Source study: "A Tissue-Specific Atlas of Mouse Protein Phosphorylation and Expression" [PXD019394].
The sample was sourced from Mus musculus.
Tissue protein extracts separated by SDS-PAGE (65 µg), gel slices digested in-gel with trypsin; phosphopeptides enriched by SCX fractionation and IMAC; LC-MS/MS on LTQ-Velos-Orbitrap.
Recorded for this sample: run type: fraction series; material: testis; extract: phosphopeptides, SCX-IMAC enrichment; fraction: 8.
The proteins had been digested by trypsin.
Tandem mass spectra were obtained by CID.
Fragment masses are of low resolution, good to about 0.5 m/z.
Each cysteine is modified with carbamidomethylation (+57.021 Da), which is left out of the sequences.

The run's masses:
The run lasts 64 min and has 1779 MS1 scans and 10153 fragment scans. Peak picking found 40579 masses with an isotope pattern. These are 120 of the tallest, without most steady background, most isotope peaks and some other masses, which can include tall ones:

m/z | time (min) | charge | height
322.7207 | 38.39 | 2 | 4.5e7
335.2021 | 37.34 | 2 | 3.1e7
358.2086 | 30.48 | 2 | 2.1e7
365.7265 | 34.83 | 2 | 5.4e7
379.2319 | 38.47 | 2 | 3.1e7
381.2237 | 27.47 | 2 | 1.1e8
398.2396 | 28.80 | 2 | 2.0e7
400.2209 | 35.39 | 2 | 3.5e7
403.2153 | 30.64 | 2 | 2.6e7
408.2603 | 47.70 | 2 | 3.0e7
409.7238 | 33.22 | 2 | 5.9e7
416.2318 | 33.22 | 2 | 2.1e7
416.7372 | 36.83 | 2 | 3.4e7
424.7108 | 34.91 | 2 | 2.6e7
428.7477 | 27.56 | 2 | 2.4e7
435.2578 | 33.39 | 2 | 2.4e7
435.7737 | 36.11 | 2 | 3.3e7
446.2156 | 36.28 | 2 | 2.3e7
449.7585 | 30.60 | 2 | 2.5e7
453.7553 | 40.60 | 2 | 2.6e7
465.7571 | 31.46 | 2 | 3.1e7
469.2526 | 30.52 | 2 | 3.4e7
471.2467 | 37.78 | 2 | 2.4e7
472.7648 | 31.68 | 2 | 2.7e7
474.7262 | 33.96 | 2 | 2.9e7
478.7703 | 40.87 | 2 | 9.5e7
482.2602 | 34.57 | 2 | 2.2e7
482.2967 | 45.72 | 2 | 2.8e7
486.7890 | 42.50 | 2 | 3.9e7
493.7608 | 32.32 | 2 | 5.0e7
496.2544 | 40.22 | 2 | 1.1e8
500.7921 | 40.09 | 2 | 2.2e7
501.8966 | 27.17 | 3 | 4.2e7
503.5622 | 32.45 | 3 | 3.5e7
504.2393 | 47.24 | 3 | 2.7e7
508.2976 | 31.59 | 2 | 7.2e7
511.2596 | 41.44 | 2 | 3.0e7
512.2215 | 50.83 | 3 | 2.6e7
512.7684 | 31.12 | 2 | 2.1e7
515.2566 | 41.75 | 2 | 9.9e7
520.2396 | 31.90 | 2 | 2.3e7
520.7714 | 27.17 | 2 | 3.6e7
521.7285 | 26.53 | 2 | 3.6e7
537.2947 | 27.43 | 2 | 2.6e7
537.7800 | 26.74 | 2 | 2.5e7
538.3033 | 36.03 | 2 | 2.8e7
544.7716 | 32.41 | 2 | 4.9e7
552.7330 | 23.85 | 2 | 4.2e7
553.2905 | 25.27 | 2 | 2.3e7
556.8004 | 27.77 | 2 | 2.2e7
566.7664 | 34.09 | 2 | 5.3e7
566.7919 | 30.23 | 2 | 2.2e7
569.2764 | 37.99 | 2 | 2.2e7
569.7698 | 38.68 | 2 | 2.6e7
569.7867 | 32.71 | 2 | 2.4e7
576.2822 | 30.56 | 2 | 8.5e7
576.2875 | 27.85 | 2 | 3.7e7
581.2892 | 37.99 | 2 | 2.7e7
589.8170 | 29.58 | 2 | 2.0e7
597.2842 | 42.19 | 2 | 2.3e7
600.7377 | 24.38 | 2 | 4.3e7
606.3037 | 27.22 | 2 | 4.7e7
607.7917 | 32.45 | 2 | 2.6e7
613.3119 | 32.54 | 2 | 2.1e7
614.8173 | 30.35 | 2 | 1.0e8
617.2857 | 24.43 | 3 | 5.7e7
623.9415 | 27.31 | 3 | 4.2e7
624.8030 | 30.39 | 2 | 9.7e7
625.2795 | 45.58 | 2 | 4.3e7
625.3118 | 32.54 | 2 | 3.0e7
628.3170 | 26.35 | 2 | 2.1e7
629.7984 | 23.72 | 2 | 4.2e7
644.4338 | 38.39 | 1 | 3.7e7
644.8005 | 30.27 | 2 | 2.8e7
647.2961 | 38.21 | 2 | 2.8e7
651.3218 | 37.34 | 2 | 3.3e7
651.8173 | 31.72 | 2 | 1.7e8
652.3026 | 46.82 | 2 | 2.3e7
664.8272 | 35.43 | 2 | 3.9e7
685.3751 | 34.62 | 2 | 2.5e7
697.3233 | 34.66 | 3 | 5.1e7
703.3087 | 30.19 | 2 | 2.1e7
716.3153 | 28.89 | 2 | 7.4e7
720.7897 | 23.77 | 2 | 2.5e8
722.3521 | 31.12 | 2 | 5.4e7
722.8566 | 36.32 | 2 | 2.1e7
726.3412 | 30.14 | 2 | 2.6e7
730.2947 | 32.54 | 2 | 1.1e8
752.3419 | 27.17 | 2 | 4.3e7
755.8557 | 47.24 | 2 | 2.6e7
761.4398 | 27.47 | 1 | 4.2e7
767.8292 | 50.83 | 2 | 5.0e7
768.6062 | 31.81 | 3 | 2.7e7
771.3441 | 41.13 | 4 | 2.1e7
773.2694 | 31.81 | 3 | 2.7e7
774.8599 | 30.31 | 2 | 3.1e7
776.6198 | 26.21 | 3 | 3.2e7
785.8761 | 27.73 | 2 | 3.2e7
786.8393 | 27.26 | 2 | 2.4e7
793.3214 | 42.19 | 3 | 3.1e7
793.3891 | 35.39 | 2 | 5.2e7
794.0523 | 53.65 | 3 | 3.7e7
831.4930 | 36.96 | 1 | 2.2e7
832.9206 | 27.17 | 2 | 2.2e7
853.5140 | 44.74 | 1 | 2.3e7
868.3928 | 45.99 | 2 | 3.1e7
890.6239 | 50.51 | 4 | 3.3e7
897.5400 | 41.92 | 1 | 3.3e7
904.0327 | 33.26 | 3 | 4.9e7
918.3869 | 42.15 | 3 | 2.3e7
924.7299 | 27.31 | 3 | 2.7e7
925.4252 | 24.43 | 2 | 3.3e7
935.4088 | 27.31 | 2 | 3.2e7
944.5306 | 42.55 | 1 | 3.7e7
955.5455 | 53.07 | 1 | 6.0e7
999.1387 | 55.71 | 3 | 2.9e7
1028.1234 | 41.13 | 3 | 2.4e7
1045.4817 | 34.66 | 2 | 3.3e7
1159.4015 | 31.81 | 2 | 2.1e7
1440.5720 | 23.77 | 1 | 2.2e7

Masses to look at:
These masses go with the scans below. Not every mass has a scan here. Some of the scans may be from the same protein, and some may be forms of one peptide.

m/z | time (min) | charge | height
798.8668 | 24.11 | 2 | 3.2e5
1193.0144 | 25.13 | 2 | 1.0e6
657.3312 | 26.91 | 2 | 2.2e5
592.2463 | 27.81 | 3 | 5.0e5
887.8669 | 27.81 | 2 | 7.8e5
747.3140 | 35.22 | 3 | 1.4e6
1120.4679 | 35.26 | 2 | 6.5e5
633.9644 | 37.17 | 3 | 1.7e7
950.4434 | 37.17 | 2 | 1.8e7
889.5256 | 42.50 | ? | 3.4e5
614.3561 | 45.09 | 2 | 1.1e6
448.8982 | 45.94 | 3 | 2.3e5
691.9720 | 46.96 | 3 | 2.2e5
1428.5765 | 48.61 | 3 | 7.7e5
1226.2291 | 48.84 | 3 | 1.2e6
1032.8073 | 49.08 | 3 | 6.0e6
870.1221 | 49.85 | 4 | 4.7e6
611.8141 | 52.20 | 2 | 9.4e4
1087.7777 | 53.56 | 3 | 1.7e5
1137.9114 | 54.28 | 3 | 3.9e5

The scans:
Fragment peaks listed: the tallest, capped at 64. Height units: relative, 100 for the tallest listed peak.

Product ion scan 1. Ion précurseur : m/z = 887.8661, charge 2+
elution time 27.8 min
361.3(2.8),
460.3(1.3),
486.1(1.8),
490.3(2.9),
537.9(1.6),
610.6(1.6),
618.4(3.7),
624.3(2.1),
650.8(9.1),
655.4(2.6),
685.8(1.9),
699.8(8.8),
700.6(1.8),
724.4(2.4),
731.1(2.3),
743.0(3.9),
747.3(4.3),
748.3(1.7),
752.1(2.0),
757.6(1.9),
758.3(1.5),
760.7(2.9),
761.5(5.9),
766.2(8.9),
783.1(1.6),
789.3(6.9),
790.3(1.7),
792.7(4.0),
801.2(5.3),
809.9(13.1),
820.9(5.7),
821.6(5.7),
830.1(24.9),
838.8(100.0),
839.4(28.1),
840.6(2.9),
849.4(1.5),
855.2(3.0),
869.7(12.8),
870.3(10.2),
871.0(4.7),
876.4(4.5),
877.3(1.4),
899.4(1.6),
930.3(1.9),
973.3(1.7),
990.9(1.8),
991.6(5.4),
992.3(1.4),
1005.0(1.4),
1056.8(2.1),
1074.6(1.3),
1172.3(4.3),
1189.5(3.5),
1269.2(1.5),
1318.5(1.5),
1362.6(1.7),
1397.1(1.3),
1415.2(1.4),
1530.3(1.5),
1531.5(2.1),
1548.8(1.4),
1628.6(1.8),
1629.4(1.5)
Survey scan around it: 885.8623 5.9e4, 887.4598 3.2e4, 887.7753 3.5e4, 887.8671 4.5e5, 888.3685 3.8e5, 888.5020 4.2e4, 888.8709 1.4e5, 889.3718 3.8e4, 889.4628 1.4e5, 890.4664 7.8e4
Top candidate: GVSDEDT(ph)DEEKETLK
Confidence: 0.98
Also possible: n/a
Marked peaks: 361.3 = y3; 490.3 = y4; 618.4 = y5; 699.8 = y11-H2O^2; 747.3 = y6; 748.3 = y6+i; 760.7 = y13-H3PO4^2; 766.2 = b7-H2O or y12^2; 801.2 = b8-H3PO4; 809.9 = y13^2; 838.8 = prec-H3PO4^2; 876.4 = y7; 877.3 = y7+i; 930.3 = b9-H3PO4; 991.6 = y8; 1074.6 = y9-H3PO4; 1172.3 = y9; 1189.5 = y10-H3PO4; 1318.5 = y11-H3PO4; 1531.5 = y12

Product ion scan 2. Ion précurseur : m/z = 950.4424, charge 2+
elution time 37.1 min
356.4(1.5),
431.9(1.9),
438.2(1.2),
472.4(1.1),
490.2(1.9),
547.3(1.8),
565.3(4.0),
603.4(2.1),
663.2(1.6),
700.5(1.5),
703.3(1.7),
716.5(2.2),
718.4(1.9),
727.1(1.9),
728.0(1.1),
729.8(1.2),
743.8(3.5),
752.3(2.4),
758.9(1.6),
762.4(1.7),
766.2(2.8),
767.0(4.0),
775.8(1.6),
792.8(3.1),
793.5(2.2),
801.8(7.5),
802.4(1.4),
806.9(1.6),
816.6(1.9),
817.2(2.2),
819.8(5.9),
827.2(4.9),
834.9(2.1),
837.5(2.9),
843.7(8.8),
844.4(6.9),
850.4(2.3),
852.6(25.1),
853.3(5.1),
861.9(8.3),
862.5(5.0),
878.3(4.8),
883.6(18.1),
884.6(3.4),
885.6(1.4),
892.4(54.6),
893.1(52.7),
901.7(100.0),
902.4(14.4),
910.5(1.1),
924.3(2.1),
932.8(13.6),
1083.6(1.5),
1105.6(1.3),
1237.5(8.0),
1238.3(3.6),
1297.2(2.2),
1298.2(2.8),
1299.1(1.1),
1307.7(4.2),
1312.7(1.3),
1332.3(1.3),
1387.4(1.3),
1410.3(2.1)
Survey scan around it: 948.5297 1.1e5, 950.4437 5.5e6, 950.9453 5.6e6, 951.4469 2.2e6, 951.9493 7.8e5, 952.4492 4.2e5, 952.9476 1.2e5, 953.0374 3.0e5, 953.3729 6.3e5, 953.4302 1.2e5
Top candidate: ISS(ph)KS(ph)PGHMVILNQTK
Confidence: 0.90
Also possible: IS(ph)SKS(ph)PGHMVILNQTK (prob. 0.05)
Marked peaks for the leading candidate: 565.3 = b5-H3PO4; 603.4 = y5; 716.5 = y6; 767.0 = y13^2; 817.2 = b7; 850.4 = y14^2; 901.7 = prec-H3PO4^2; 1312.7 = b12-H3PO4

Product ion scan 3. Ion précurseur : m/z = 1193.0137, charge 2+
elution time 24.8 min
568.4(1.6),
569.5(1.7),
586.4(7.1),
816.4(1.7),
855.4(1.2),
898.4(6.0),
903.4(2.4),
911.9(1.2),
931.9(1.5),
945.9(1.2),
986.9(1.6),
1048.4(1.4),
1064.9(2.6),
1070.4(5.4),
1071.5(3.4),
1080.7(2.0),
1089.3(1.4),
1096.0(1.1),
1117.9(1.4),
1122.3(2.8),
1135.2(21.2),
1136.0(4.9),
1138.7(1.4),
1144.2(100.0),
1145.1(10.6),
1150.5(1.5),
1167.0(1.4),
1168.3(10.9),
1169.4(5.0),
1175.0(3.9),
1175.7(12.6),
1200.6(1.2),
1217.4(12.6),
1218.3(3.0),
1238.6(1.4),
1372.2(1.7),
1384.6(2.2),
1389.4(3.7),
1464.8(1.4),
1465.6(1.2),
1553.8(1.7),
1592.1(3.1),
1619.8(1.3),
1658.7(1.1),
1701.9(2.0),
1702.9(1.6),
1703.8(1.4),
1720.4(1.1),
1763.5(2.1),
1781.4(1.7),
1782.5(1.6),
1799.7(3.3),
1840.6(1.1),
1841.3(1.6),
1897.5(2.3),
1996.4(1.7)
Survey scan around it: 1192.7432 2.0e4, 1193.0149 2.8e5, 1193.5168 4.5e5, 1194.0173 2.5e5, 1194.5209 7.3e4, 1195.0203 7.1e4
Top candidate: GTVTGERQS(ph)GDGQESTEPVENK
Confidence: 0.60
Also possible: GTVT(ph)GERQSGDGQESTEPVENK (prob. 0.15); GT(ph)VTGERQSGDGQESTEPVENK (prob. 0.15)
Marked peaks for the leading candidate: 586.4 = y5; 898.4 = b9-H3PO4; 903.4 = y8; 1070.4 = b11-H3PO4; 1071.5 = b11-H3PO4+i; 1144.2 = prec-H3PO4^2; 1168.3 = b11; 1169.4 = b11+i; 1217.4 = y11; 1218.3 = y11+i; 1384.6 = b14-H3PO4; 1389.4 = y13; 1799.7 = b17; 1897.5 = b19-H3PO4

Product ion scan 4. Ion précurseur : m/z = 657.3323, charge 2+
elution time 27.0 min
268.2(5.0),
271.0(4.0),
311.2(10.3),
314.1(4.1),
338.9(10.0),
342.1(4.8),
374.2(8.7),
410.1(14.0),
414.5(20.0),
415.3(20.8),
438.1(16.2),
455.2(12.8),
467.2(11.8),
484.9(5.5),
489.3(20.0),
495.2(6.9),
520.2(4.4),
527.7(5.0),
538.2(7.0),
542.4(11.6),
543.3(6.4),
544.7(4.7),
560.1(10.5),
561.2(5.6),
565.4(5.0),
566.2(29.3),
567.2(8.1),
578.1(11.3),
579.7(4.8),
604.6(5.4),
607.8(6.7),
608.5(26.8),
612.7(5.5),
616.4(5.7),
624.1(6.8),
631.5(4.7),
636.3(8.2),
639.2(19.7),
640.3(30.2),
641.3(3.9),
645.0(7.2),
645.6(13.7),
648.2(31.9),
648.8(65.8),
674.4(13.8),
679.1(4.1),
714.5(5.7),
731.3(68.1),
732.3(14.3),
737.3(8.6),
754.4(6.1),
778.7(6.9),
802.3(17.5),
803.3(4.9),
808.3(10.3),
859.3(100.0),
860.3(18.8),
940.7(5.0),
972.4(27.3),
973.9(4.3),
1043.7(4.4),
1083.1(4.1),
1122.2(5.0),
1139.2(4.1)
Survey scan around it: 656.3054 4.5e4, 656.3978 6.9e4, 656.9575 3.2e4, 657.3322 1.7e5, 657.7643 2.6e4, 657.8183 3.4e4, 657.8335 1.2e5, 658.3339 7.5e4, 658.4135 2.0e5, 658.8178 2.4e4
Top candidate: VGNALGAGNADQAR
Confidence: 0.99
Also possible: n/a
Marked peaks: 271.0 = b3; 314.1 = a4; 342.1 = b4; 374.2 = y3; 438.1 = b5-NH3; 455.2 = b5; 489.3 = y4; 495.2 = b6-NH3; 560.1 = y5; 566.2 = b7-NH3; 567.2 = b7-NH3+i; 607.8 = y13^2; 640.3 = b8; 641.3 = b8+i; 648.2 = prec-H2O^2; 674.4 = y6; 731.3 = y7; 732.3 = y7+i; 737.3 = b9-NH3; 754.4 = b9; 802.3 = y8; 803.3 = y8+i; 808.3 = b10-NH3; 859.3 = y9; 860.3 = y9+i; 972.4 = y10

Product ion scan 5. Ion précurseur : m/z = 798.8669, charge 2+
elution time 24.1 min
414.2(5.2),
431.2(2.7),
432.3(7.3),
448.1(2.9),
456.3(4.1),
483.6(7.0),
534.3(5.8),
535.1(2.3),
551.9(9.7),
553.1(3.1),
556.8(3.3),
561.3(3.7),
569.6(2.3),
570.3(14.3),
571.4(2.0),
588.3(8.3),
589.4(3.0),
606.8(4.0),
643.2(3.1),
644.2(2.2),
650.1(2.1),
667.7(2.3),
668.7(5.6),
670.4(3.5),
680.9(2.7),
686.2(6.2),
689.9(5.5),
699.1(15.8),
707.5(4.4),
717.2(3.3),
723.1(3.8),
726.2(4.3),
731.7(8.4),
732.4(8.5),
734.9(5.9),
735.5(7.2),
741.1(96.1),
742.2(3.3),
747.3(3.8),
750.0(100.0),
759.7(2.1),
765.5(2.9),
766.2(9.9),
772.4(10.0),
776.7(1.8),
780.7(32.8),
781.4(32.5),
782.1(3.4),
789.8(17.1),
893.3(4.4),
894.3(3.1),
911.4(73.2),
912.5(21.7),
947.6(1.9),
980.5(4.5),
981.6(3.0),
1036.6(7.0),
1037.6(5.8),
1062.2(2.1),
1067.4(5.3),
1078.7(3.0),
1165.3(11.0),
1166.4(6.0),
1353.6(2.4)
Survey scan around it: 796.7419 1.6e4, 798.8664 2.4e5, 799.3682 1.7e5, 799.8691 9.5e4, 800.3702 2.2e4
Top candidate: LSGSSSS(ph)PPREPSTK
Confidence: 0.70
Also possible: LSGSS(ph)SSPPREPSTK (prob. 0.15); LSGS(ph)SSSPPREPSTK (prob. 0.10)
Marked peaks for the leading candidate: 456.3 = y8^2; 561.3 = y5; 588.3 = b7-H3PO4; 589.4 = b7-H3PO4+i; 670.4 = y12^2; 686.2 = b7; 699.1 = y13^2; 750.0 = prec-H3PO4^2; 789.8 = prec-H2O^2; 911.4 = y8; 912.5 = y8+i; 980.5 = y9-H3PO4; 981.6 = y9-H3PO4+i; 1036.6 = b10; 1037.6 = b10+i; 1165.3 = b11 or y10

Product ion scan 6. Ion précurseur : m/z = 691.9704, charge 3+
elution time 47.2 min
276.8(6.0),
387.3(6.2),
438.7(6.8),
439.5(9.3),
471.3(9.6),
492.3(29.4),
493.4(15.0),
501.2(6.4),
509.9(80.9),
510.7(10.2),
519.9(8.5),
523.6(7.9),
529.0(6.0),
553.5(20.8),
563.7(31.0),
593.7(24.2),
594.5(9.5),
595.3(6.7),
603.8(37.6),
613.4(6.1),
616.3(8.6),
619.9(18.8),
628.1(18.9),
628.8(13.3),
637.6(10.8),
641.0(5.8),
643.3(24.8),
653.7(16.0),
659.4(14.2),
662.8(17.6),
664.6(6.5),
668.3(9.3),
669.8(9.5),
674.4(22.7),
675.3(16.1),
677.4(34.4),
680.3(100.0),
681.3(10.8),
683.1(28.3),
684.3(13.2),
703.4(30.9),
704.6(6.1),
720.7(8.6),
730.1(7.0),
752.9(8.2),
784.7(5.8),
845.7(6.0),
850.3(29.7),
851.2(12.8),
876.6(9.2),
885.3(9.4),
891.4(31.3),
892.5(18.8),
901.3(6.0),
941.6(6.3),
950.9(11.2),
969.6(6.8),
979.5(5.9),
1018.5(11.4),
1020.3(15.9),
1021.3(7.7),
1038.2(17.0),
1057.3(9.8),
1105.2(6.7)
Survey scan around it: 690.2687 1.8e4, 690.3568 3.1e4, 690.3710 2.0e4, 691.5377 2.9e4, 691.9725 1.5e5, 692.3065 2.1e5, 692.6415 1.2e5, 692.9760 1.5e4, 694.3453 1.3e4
Top candidate: ETRNS(ph)WDSPAFSNDVIR
Confidence: 0.75
Also possible: ET(ph)RNSWDSPAFSNDVIR (prob. 0.15)
Marked peaks for the leading candidate: 501.2 = b4; 509.9 = y9^2; 519.9 = b8-H2O^2; 553.5 = y10^2; 563.7 = b10-H3PO4^2; 603.8 = b10-H2O^2; 616.3 = y5; 637.6 = b11-H3PO4^2; 659.4 = prec-H3PO4^3; 668.3 = b5; 677.4 = b11-H2O^2; 703.4 = y6; 704.6 = y6+i; 730.1 = b12^2; 850.3 = y7; 851.2 = y7+i; 901.3 = b16-H3PO4^2; 1018.5 = y9

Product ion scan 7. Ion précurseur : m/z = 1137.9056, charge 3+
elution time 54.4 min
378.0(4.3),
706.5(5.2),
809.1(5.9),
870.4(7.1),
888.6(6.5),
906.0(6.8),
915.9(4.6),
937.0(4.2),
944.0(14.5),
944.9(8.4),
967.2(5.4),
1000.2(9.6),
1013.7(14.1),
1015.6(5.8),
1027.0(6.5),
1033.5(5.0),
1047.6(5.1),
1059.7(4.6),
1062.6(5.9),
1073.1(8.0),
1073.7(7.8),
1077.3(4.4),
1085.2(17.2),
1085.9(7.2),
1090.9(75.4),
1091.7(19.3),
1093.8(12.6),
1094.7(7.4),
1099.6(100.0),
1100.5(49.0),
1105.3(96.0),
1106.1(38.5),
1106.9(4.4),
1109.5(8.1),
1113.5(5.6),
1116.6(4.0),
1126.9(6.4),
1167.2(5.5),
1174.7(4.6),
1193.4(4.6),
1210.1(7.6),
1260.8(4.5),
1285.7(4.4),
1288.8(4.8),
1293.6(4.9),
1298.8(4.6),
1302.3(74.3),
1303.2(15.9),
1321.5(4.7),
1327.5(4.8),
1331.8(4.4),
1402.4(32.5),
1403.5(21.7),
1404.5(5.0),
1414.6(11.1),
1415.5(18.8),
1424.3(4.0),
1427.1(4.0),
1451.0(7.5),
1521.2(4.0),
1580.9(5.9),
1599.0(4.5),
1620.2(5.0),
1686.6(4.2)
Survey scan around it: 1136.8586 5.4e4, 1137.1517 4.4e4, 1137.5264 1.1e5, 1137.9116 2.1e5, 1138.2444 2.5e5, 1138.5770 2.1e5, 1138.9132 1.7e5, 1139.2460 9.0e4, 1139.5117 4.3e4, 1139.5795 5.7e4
Top candidate: DLSTS(ph)PKPSPIPSPVLGQKPNASQSLLAWCR
Confidence: 0.55
Also possible: DLS(ph)TSPKPSPIPSPVLGQKPNASQSLLAWCR (prob. 0.20); DLST(ph)SPKPSPIPSPVLGQKPNASQSLLAWCR (prob. 0.05); anything else (prob. 0.20)
Marked peaks for the leading candidate: 944.0 = y26^3; 1015.6 = y8-H2O; 1033.5 = y8; 1093.8 = y30-H2O^3; 1099.6 = y30^3; 1210.1 = y22^2; 1302.3 = y24^2; 1414.6 = y26^2; 1599.0 = b16-H3PO4

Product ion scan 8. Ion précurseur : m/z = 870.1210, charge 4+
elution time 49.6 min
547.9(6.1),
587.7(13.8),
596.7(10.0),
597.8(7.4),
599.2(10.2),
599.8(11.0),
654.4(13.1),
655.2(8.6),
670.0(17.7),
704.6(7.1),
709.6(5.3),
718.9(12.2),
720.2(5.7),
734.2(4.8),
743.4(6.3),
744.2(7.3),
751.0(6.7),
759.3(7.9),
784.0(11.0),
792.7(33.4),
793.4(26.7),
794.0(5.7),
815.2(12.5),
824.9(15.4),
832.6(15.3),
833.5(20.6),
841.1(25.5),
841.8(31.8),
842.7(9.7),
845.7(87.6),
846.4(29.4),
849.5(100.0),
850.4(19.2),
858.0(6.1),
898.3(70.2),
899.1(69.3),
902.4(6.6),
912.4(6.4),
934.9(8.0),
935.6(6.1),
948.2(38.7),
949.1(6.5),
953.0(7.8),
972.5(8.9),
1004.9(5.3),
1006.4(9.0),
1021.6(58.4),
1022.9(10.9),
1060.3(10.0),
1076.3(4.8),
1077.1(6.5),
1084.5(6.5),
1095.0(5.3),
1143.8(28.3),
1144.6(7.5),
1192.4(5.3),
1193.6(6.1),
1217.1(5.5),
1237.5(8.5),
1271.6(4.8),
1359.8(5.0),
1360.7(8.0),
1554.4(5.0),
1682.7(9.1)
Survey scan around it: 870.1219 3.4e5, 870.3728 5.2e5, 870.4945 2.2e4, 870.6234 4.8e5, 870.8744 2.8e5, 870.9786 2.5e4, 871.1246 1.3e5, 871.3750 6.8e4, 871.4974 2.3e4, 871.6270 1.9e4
Top candidate: VKAS(ph)PITNDGEDEFVPSDGLDKDEYAFSS(ph)GK
Confidence: 0.35
Also possible: VKAS(ph)PITNDGEDEFVPSDGLDKDEYAFS(ph)SGK (prob. 0.35); VKAS(ph)PITNDGEDEFVPSDGLDKDEY(ph)AFSSGK (prob. 0.10); VKAS(ph)PITNDGEDEFVPS(ph)DGLDKDEYAFSSGK (prob. 0.10)
Marked peaks for the leading candidate: 547.9 = b11-H3PO4^2; 596.7 = b11^2; 654.4 = b12^2; 670.0 = b13-H3PO4^2; 718.9 = b13^2; 743.4 = b14-H3PO4^2; 759.3 = b7-H2O; 792.7 = b14^2 or b15-H3PO4^2; 824.9 = y22^3; 841.8 = b15^2 or b16-H3PO4^2; 845.7 = prec-H3PO4^4; 849.5 = y16-H3PO4^2 or y15^2; 898.3 = y16^2; 948.2 = y17^2; 1004.9 = y27^3; 1006.4 = b9; 1021.6 = y18^2; 1143.8 = y20^2; 1192.4 = b11; 1193.6 = y10-H2O; 1554.4 = b28^2; 1682.7 = b15

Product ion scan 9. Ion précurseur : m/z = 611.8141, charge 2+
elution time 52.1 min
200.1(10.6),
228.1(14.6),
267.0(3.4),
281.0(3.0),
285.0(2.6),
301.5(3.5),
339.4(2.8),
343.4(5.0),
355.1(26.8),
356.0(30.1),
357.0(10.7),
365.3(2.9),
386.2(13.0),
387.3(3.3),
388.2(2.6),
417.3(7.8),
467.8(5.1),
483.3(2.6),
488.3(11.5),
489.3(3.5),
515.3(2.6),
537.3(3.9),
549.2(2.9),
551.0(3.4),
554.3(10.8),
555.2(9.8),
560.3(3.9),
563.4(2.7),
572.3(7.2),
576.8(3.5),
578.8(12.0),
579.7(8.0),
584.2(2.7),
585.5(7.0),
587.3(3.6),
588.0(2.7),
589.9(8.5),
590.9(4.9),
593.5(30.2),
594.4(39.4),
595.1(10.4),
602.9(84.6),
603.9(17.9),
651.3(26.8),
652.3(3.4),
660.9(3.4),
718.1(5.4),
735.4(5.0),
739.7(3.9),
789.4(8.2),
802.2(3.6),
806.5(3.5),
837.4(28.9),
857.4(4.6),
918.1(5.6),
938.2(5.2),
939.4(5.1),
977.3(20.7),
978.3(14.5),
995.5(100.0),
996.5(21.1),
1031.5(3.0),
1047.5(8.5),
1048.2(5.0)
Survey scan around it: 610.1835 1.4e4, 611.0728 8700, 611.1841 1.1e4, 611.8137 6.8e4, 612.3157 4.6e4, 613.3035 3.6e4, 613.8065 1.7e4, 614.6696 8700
Top candidate: NLGTWYAELR
Confidence: 0.99
Also possible: n/a
Marked peaks: 200.1 = a2; 228.1 = b2; 386.2 = b4; 387.3 = b4+i; 417.3 = y3; 488.3 = y4; 489.3 = y4+i; 554.3 = b5-H2O; 572.3 = b5; 602.9 = prec-H2O^2; 651.3 = y5; 652.3 = y5+i; 735.4 = b6; 789.4 = b7-NH3; 806.5 = b7; 837.4 = y6; 995.5 = y8; 996.5 = y8+i; 1031.5 = b9-NH3

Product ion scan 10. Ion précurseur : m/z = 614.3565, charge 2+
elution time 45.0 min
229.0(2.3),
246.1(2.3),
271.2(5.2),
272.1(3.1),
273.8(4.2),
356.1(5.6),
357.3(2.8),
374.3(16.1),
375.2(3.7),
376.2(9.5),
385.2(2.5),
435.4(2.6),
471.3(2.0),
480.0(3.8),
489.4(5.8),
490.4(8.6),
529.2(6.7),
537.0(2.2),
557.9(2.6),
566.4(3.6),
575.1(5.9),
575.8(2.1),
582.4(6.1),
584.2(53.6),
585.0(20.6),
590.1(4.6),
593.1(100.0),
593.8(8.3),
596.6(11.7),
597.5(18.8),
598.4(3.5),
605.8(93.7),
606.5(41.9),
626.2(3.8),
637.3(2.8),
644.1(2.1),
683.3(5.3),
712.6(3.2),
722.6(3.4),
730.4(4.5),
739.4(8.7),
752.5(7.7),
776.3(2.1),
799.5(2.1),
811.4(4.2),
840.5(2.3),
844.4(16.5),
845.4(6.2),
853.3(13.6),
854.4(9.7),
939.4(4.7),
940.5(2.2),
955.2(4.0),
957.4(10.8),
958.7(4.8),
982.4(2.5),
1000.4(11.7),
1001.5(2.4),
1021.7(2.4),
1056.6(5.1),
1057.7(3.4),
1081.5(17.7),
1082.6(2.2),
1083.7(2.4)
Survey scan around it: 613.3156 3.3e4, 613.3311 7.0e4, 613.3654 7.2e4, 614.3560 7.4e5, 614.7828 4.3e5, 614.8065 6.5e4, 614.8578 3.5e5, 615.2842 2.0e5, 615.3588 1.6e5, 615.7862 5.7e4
Top candidate: (carb)-QVLNQIDKVK
Confidence: 0.90
Also possible: n/a
Marked peaks: 229.0 = y2-NH3; 246.1 = y2; 271.2 = b2; 374.3 = y3; 375.2 = y3+i; 471.3 = y4-H2O; 489.4 = y4; 626.2 = b5; 730.4 = y6; 739.4 = b6; 844.4 = y7; 845.4 = y7+i; 939.4 = y8-H2O; 957.4 = y8; 982.4 = b8; 1056.6 = y9; 1057.7 = y9+i; 1081.5 = b9; 1082.6 = b9+i

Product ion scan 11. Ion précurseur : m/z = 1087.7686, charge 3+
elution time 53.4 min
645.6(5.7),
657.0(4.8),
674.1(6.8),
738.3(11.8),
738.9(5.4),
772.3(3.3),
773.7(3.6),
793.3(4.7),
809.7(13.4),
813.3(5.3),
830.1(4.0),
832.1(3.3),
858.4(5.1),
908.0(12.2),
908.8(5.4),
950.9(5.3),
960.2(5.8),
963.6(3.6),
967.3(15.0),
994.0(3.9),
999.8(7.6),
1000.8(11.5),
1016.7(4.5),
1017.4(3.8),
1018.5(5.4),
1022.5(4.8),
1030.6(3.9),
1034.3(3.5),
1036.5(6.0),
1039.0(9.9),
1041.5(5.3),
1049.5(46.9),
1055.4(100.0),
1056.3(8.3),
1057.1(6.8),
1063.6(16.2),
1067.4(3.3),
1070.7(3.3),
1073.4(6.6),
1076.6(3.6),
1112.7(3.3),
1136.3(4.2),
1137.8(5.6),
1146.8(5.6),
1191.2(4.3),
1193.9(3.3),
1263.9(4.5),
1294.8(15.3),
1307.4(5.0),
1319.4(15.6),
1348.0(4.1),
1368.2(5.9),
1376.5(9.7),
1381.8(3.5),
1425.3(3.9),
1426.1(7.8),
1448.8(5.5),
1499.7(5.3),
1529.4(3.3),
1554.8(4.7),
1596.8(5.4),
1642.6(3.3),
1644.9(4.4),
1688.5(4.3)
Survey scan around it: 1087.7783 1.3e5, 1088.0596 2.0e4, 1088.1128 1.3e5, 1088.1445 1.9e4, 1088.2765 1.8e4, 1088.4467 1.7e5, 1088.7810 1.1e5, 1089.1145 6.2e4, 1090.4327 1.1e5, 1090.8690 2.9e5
Top candidate: YTFDFS(ph)EEEDDDAAAADDSNDLEELKVK
Confidence: 0.85
Also possible: anything else (prob. 0.15)
Marked peaks: 738.3 = y13^2 or b12-H3PO4^2; 809.7 = y15^2 or b14-H3PO4^2; 960.2 = y18^2; 967.3 = y26-H3PO4^3; 1039.0 = b19-H3PO4^2; 1055.4 = prec-H3PO4^3; 1294.8 = y23^2; 1319.4 = y24-H3PO4^2; 1368.2 = y24^2; 1376.5 = y25-H3PO4^2

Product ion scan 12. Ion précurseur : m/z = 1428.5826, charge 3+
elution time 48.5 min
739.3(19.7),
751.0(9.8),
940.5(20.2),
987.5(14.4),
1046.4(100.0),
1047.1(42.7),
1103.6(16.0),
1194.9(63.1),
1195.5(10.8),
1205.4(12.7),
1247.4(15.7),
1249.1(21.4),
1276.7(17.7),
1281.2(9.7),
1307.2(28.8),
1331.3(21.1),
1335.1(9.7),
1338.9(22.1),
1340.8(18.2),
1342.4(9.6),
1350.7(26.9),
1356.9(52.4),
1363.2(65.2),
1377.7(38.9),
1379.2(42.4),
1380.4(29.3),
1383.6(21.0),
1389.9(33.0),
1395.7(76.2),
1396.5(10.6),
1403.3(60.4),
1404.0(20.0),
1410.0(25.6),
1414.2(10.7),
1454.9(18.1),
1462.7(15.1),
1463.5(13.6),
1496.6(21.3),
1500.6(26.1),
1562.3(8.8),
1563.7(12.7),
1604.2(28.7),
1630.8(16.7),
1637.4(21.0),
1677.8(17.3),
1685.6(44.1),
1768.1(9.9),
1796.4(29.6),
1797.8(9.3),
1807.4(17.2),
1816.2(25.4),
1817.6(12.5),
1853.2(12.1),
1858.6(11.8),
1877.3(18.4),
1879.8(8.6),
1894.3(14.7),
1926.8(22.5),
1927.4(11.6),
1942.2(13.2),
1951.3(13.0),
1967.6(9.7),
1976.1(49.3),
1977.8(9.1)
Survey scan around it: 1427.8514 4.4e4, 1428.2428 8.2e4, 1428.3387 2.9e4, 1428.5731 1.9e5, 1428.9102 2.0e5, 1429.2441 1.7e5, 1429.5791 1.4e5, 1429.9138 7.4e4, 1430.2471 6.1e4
Top candidate: HPFAPTS(ph)TAS(ph)SDNEEYPSLPDNSDSTMKEPSYSFSSGR at M+1
Confidence: 0.20
Also possible: HPFAPTS(ph)TASS(ph)DNEEYPSLPDNSDSTMKEPSYSFSSGR at M+1 (prob. 0.10); HPFAPTSTAS(ph)S(ph)DNEEYPSLPDNSDSTMKEPSYSFSSGR at M+1 (prob. 0.10); HPFAPTST(ph)AS(ph)SDNEEYPSLPDNSDSTMKEPSYSFSSGR at M+1 (prob. 0.10); anything else (prob. 0.50)
Marked peaks for the leading candidate: 940.5 = y17^2; 987.5 = y9; 1046.4 = y19^2; 1194.9 = y22^2; 1276.7 = y23^2; 1395.7 = prec-H3PO4^3; 1404.0 = b25^2; 1454.9 = b26^2; 1462.7 = y26^2; 1563.7 = y14 or y28^2; 1879.8 = y17; 1951.3 = y35^2; 1976.1 = y36-H3PO4^2; 1977.8 = y18-NH3 or b36-H3PO4^2

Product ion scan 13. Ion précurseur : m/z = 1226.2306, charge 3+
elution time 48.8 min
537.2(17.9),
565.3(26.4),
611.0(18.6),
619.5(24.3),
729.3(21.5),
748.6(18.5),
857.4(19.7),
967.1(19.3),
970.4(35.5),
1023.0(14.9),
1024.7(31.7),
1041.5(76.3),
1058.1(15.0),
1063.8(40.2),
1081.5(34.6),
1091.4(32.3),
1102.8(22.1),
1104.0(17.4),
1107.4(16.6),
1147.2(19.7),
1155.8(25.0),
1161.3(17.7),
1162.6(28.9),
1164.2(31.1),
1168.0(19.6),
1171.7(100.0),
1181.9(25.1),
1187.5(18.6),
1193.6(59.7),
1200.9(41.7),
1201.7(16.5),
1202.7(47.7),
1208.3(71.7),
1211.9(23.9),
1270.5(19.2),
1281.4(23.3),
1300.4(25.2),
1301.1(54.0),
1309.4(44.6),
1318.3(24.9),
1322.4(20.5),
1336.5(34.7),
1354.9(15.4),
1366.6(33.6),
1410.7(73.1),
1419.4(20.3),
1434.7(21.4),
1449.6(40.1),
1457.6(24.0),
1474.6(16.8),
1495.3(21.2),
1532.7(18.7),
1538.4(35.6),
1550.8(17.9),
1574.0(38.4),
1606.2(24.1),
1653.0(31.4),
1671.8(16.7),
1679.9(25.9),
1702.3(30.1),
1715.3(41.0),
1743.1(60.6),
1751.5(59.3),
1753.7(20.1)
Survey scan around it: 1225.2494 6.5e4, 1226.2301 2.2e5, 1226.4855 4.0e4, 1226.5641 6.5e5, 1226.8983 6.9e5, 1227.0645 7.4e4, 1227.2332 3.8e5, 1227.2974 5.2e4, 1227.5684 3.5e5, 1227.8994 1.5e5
Top candidate: RGNNS(ph)AVGSNADLTIEEDEEEEPVALQQAQQVR
Confidence: 0.60
Also possible: RGNNSAVGS(ph)NADLTIEEDEEEEPVALQQAQQVR (prob. 0.35)
Marked peaks for the leading candidate: 619.5 = y11^2 or b13-H3PO4^2; 729.3 = y6; 748.6 = y13^2; 857.4 = y7; 970.4 = y8; 1041.5 = y9; 1063.8 = y18^2; 1091.4 = b20^2; 1107.4 = b21-H3PO4^2; 1155.8 = b21^2; 1193.6 = prec-H3PO4^3; 1318.3 = b24^2 or b13-H2O; 1336.5 = b13; 1366.6 = y12; 1410.7 = b26^2; 1419.4 = b14-H2O; 1449.6 = y26^2; 1474.6 = b27^2; 1532.7 = b15-H2O; 1538.4 = b28^2; 1550.8 = b15; 1574.0 = b29^2; 1702.3 = b31^2; 1751.5 = b32^2; 1753.7 = y15

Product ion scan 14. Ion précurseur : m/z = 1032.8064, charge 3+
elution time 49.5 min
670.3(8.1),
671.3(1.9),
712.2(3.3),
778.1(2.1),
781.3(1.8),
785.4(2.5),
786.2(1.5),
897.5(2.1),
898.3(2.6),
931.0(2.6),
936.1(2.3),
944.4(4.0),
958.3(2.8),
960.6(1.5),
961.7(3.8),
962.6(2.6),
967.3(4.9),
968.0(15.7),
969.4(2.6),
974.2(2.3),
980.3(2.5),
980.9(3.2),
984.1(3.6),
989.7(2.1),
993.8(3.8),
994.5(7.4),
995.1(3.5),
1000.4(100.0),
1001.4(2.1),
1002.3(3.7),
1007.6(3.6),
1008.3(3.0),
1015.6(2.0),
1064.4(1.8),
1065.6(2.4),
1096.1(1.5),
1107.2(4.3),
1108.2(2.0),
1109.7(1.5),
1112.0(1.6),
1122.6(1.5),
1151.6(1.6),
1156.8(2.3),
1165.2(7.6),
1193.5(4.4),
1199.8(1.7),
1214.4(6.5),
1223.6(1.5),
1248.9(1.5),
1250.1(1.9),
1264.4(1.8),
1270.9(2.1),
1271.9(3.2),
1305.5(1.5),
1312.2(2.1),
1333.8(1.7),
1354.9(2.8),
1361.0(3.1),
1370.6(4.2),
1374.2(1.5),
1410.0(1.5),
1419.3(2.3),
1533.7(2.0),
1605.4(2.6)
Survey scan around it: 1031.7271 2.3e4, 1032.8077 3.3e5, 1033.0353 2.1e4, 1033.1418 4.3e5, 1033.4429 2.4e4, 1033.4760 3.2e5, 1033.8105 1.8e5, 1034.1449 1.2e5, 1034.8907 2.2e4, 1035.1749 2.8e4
Top candidate: IKEEVLS(ph)ES(ph)ETEAHQDAAALDPDVVIK
Confidence: 0.55
Also possible: IKEEVLS(ph)ESET(ph)EAHQDAAALDPDVVIK (prob. 0.30); IKEEVLSES(ph)ET(ph)EAHQDAAALDPDVVIK (prob. 0.10)
Marked peaks for the leading candidate: 670.3 = y6; 671.3 = y6+i; 712.2 = b6; 785.4 = y7; 898.3 = y8; 944.4 = b16-H3PO4^2; 969.4 = y9; 1000.4 = prec-H3PO4^3; 1008.3 = b8; 1165.2 = b21-H3PO4^2; 1270.9 = b23-H3PO4^2; 1605.4 = b13

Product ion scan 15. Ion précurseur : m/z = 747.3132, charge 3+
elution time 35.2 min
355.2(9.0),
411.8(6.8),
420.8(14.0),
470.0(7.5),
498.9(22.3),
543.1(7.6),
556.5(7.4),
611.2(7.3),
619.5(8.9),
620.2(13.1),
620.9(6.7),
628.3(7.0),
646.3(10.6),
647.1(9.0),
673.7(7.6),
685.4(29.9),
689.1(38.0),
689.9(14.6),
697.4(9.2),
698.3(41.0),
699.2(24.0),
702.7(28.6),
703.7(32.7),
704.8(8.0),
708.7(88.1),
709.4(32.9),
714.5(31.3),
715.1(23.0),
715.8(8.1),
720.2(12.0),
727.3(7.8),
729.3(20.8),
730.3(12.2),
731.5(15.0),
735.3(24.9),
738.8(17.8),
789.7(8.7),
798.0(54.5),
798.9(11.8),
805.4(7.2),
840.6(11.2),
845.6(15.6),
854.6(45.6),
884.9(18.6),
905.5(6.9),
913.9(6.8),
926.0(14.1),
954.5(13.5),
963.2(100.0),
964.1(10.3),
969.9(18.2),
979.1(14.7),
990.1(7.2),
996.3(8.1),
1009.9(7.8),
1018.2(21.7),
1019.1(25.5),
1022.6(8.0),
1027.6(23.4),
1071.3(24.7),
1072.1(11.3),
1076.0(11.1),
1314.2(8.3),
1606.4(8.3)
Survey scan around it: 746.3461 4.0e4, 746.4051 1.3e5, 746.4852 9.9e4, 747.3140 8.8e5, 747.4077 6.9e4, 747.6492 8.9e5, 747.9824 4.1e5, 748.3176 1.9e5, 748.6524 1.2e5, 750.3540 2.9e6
Top candidate: VSEGCLTSS(ph)QDGVENDGLHR
Confidence: 0.95
Also possible: VSEGCLTS(ph)SQDGVENDGLHR (prob. 0.05)
Marked peaks for the leading candidate: 355.2 = b4-H2O; 420.8 = y7^2; 498.9 = y9^2 or y13^3; 620.2 = y11^2; 628.3 = b6-H2O; 646.3 = b6; 685.4 = y18^3; 698.3 = y13-H3PO4^2; 703.7 = y12^2; 715.1 = prec-H3PO4^3; 729.3 = b7-H2O; 730.3 = b7-H2O+i; 798.0 = y14^2; 805.4 = y15-H3PO4^2; 840.6 = y7; 854.6 = y15^2; 913.9 = y17-H3PO4^2; 963.2 = y17^2; 996.3 = y9; 1027.6 = y18^2; 1071.3 = y19^2

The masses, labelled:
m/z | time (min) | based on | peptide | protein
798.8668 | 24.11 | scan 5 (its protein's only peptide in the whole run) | LSGSSSS(ph)PPREPSTK (site uncertain) | Rapgef6 (rests on one peptide)
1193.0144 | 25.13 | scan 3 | GTVTGERQS(ph)GDGQESTEPVENK (site uncertain) | Casc3
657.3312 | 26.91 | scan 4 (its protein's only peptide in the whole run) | VGNALGAGNADQAR | Slc47a2 (rests on one peptide)
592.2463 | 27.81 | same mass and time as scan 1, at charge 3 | GVSDEDT(ph)DEEKETLK | Rabgap1
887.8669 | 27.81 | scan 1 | GVSDEDT(ph)DEEKETLK | Rabgap1
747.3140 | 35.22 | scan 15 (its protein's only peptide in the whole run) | VSEGCLTSS(ph)QDGVENDGLHR (site uncertain) | Pus7 (rests on one peptide)
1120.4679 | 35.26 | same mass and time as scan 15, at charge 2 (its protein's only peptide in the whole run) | VSEGCLTSS(ph)QDGVENDGLHR (site uncertain) | Pus7 (rests on one peptide)
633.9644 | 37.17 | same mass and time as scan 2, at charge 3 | ISS(ph)KS(ph)PGHMVILNQTK (site uncertain) | Sltm
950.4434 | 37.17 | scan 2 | ISS(ph)KS(ph)PGHMVILNQTK (site uncertain) | Sltm
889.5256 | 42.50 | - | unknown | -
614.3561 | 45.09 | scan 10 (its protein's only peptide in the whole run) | (carb)-QVLNQIDKVK | Ahsg (rests on one peptide)
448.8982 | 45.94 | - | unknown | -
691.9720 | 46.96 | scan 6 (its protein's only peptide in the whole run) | ETRNS(ph)WDSPAFSNDVIR (site uncertain) | Iqsec1 (rests on one peptide)
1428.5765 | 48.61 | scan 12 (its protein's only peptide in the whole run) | HPFAPTS(ph)TAS(ph)SDNEEYPSLPDNSDSTMKEPSYSFSSGR at M+1 (only a guess) | Enthd1, if the peptide is right (rests on one peptide)
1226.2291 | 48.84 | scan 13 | RGNNS(ph)AVGSNADLTIEEDEEEEPVALQQAQQVR (site uncertain) | Cavin2
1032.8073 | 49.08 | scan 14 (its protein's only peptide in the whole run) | IKEEVLS(ph)ES(ph)ETEAHQDAAALDPDVVIK (site uncertain) | Anapc4 (rests on one peptide)
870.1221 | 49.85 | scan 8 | VKAS(ph)PITNDGEDEFVPSDGLDKDEYAFSS(ph)GK (site uncertain) | Top2b
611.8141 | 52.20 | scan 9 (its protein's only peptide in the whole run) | NLGTWYAELR | Rabl2 (rests on one peptide)
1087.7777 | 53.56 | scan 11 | YTFDFS(ph)EEEDDDAAAADDSNDLEELKVK | Top2b
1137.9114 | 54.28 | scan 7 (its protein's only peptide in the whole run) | DLSTS(ph)PKPSPIPSPVLGQKPNASQSLLAWCR (site uncertain) | Ehbp1 (rests on one peptide)

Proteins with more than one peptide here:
- Scans 8 and 11: 2 peptides of DNA topoisomerase 2-beta (Top2b, Q64511). These scans cover residues 1358-1414 of its 1612 residues.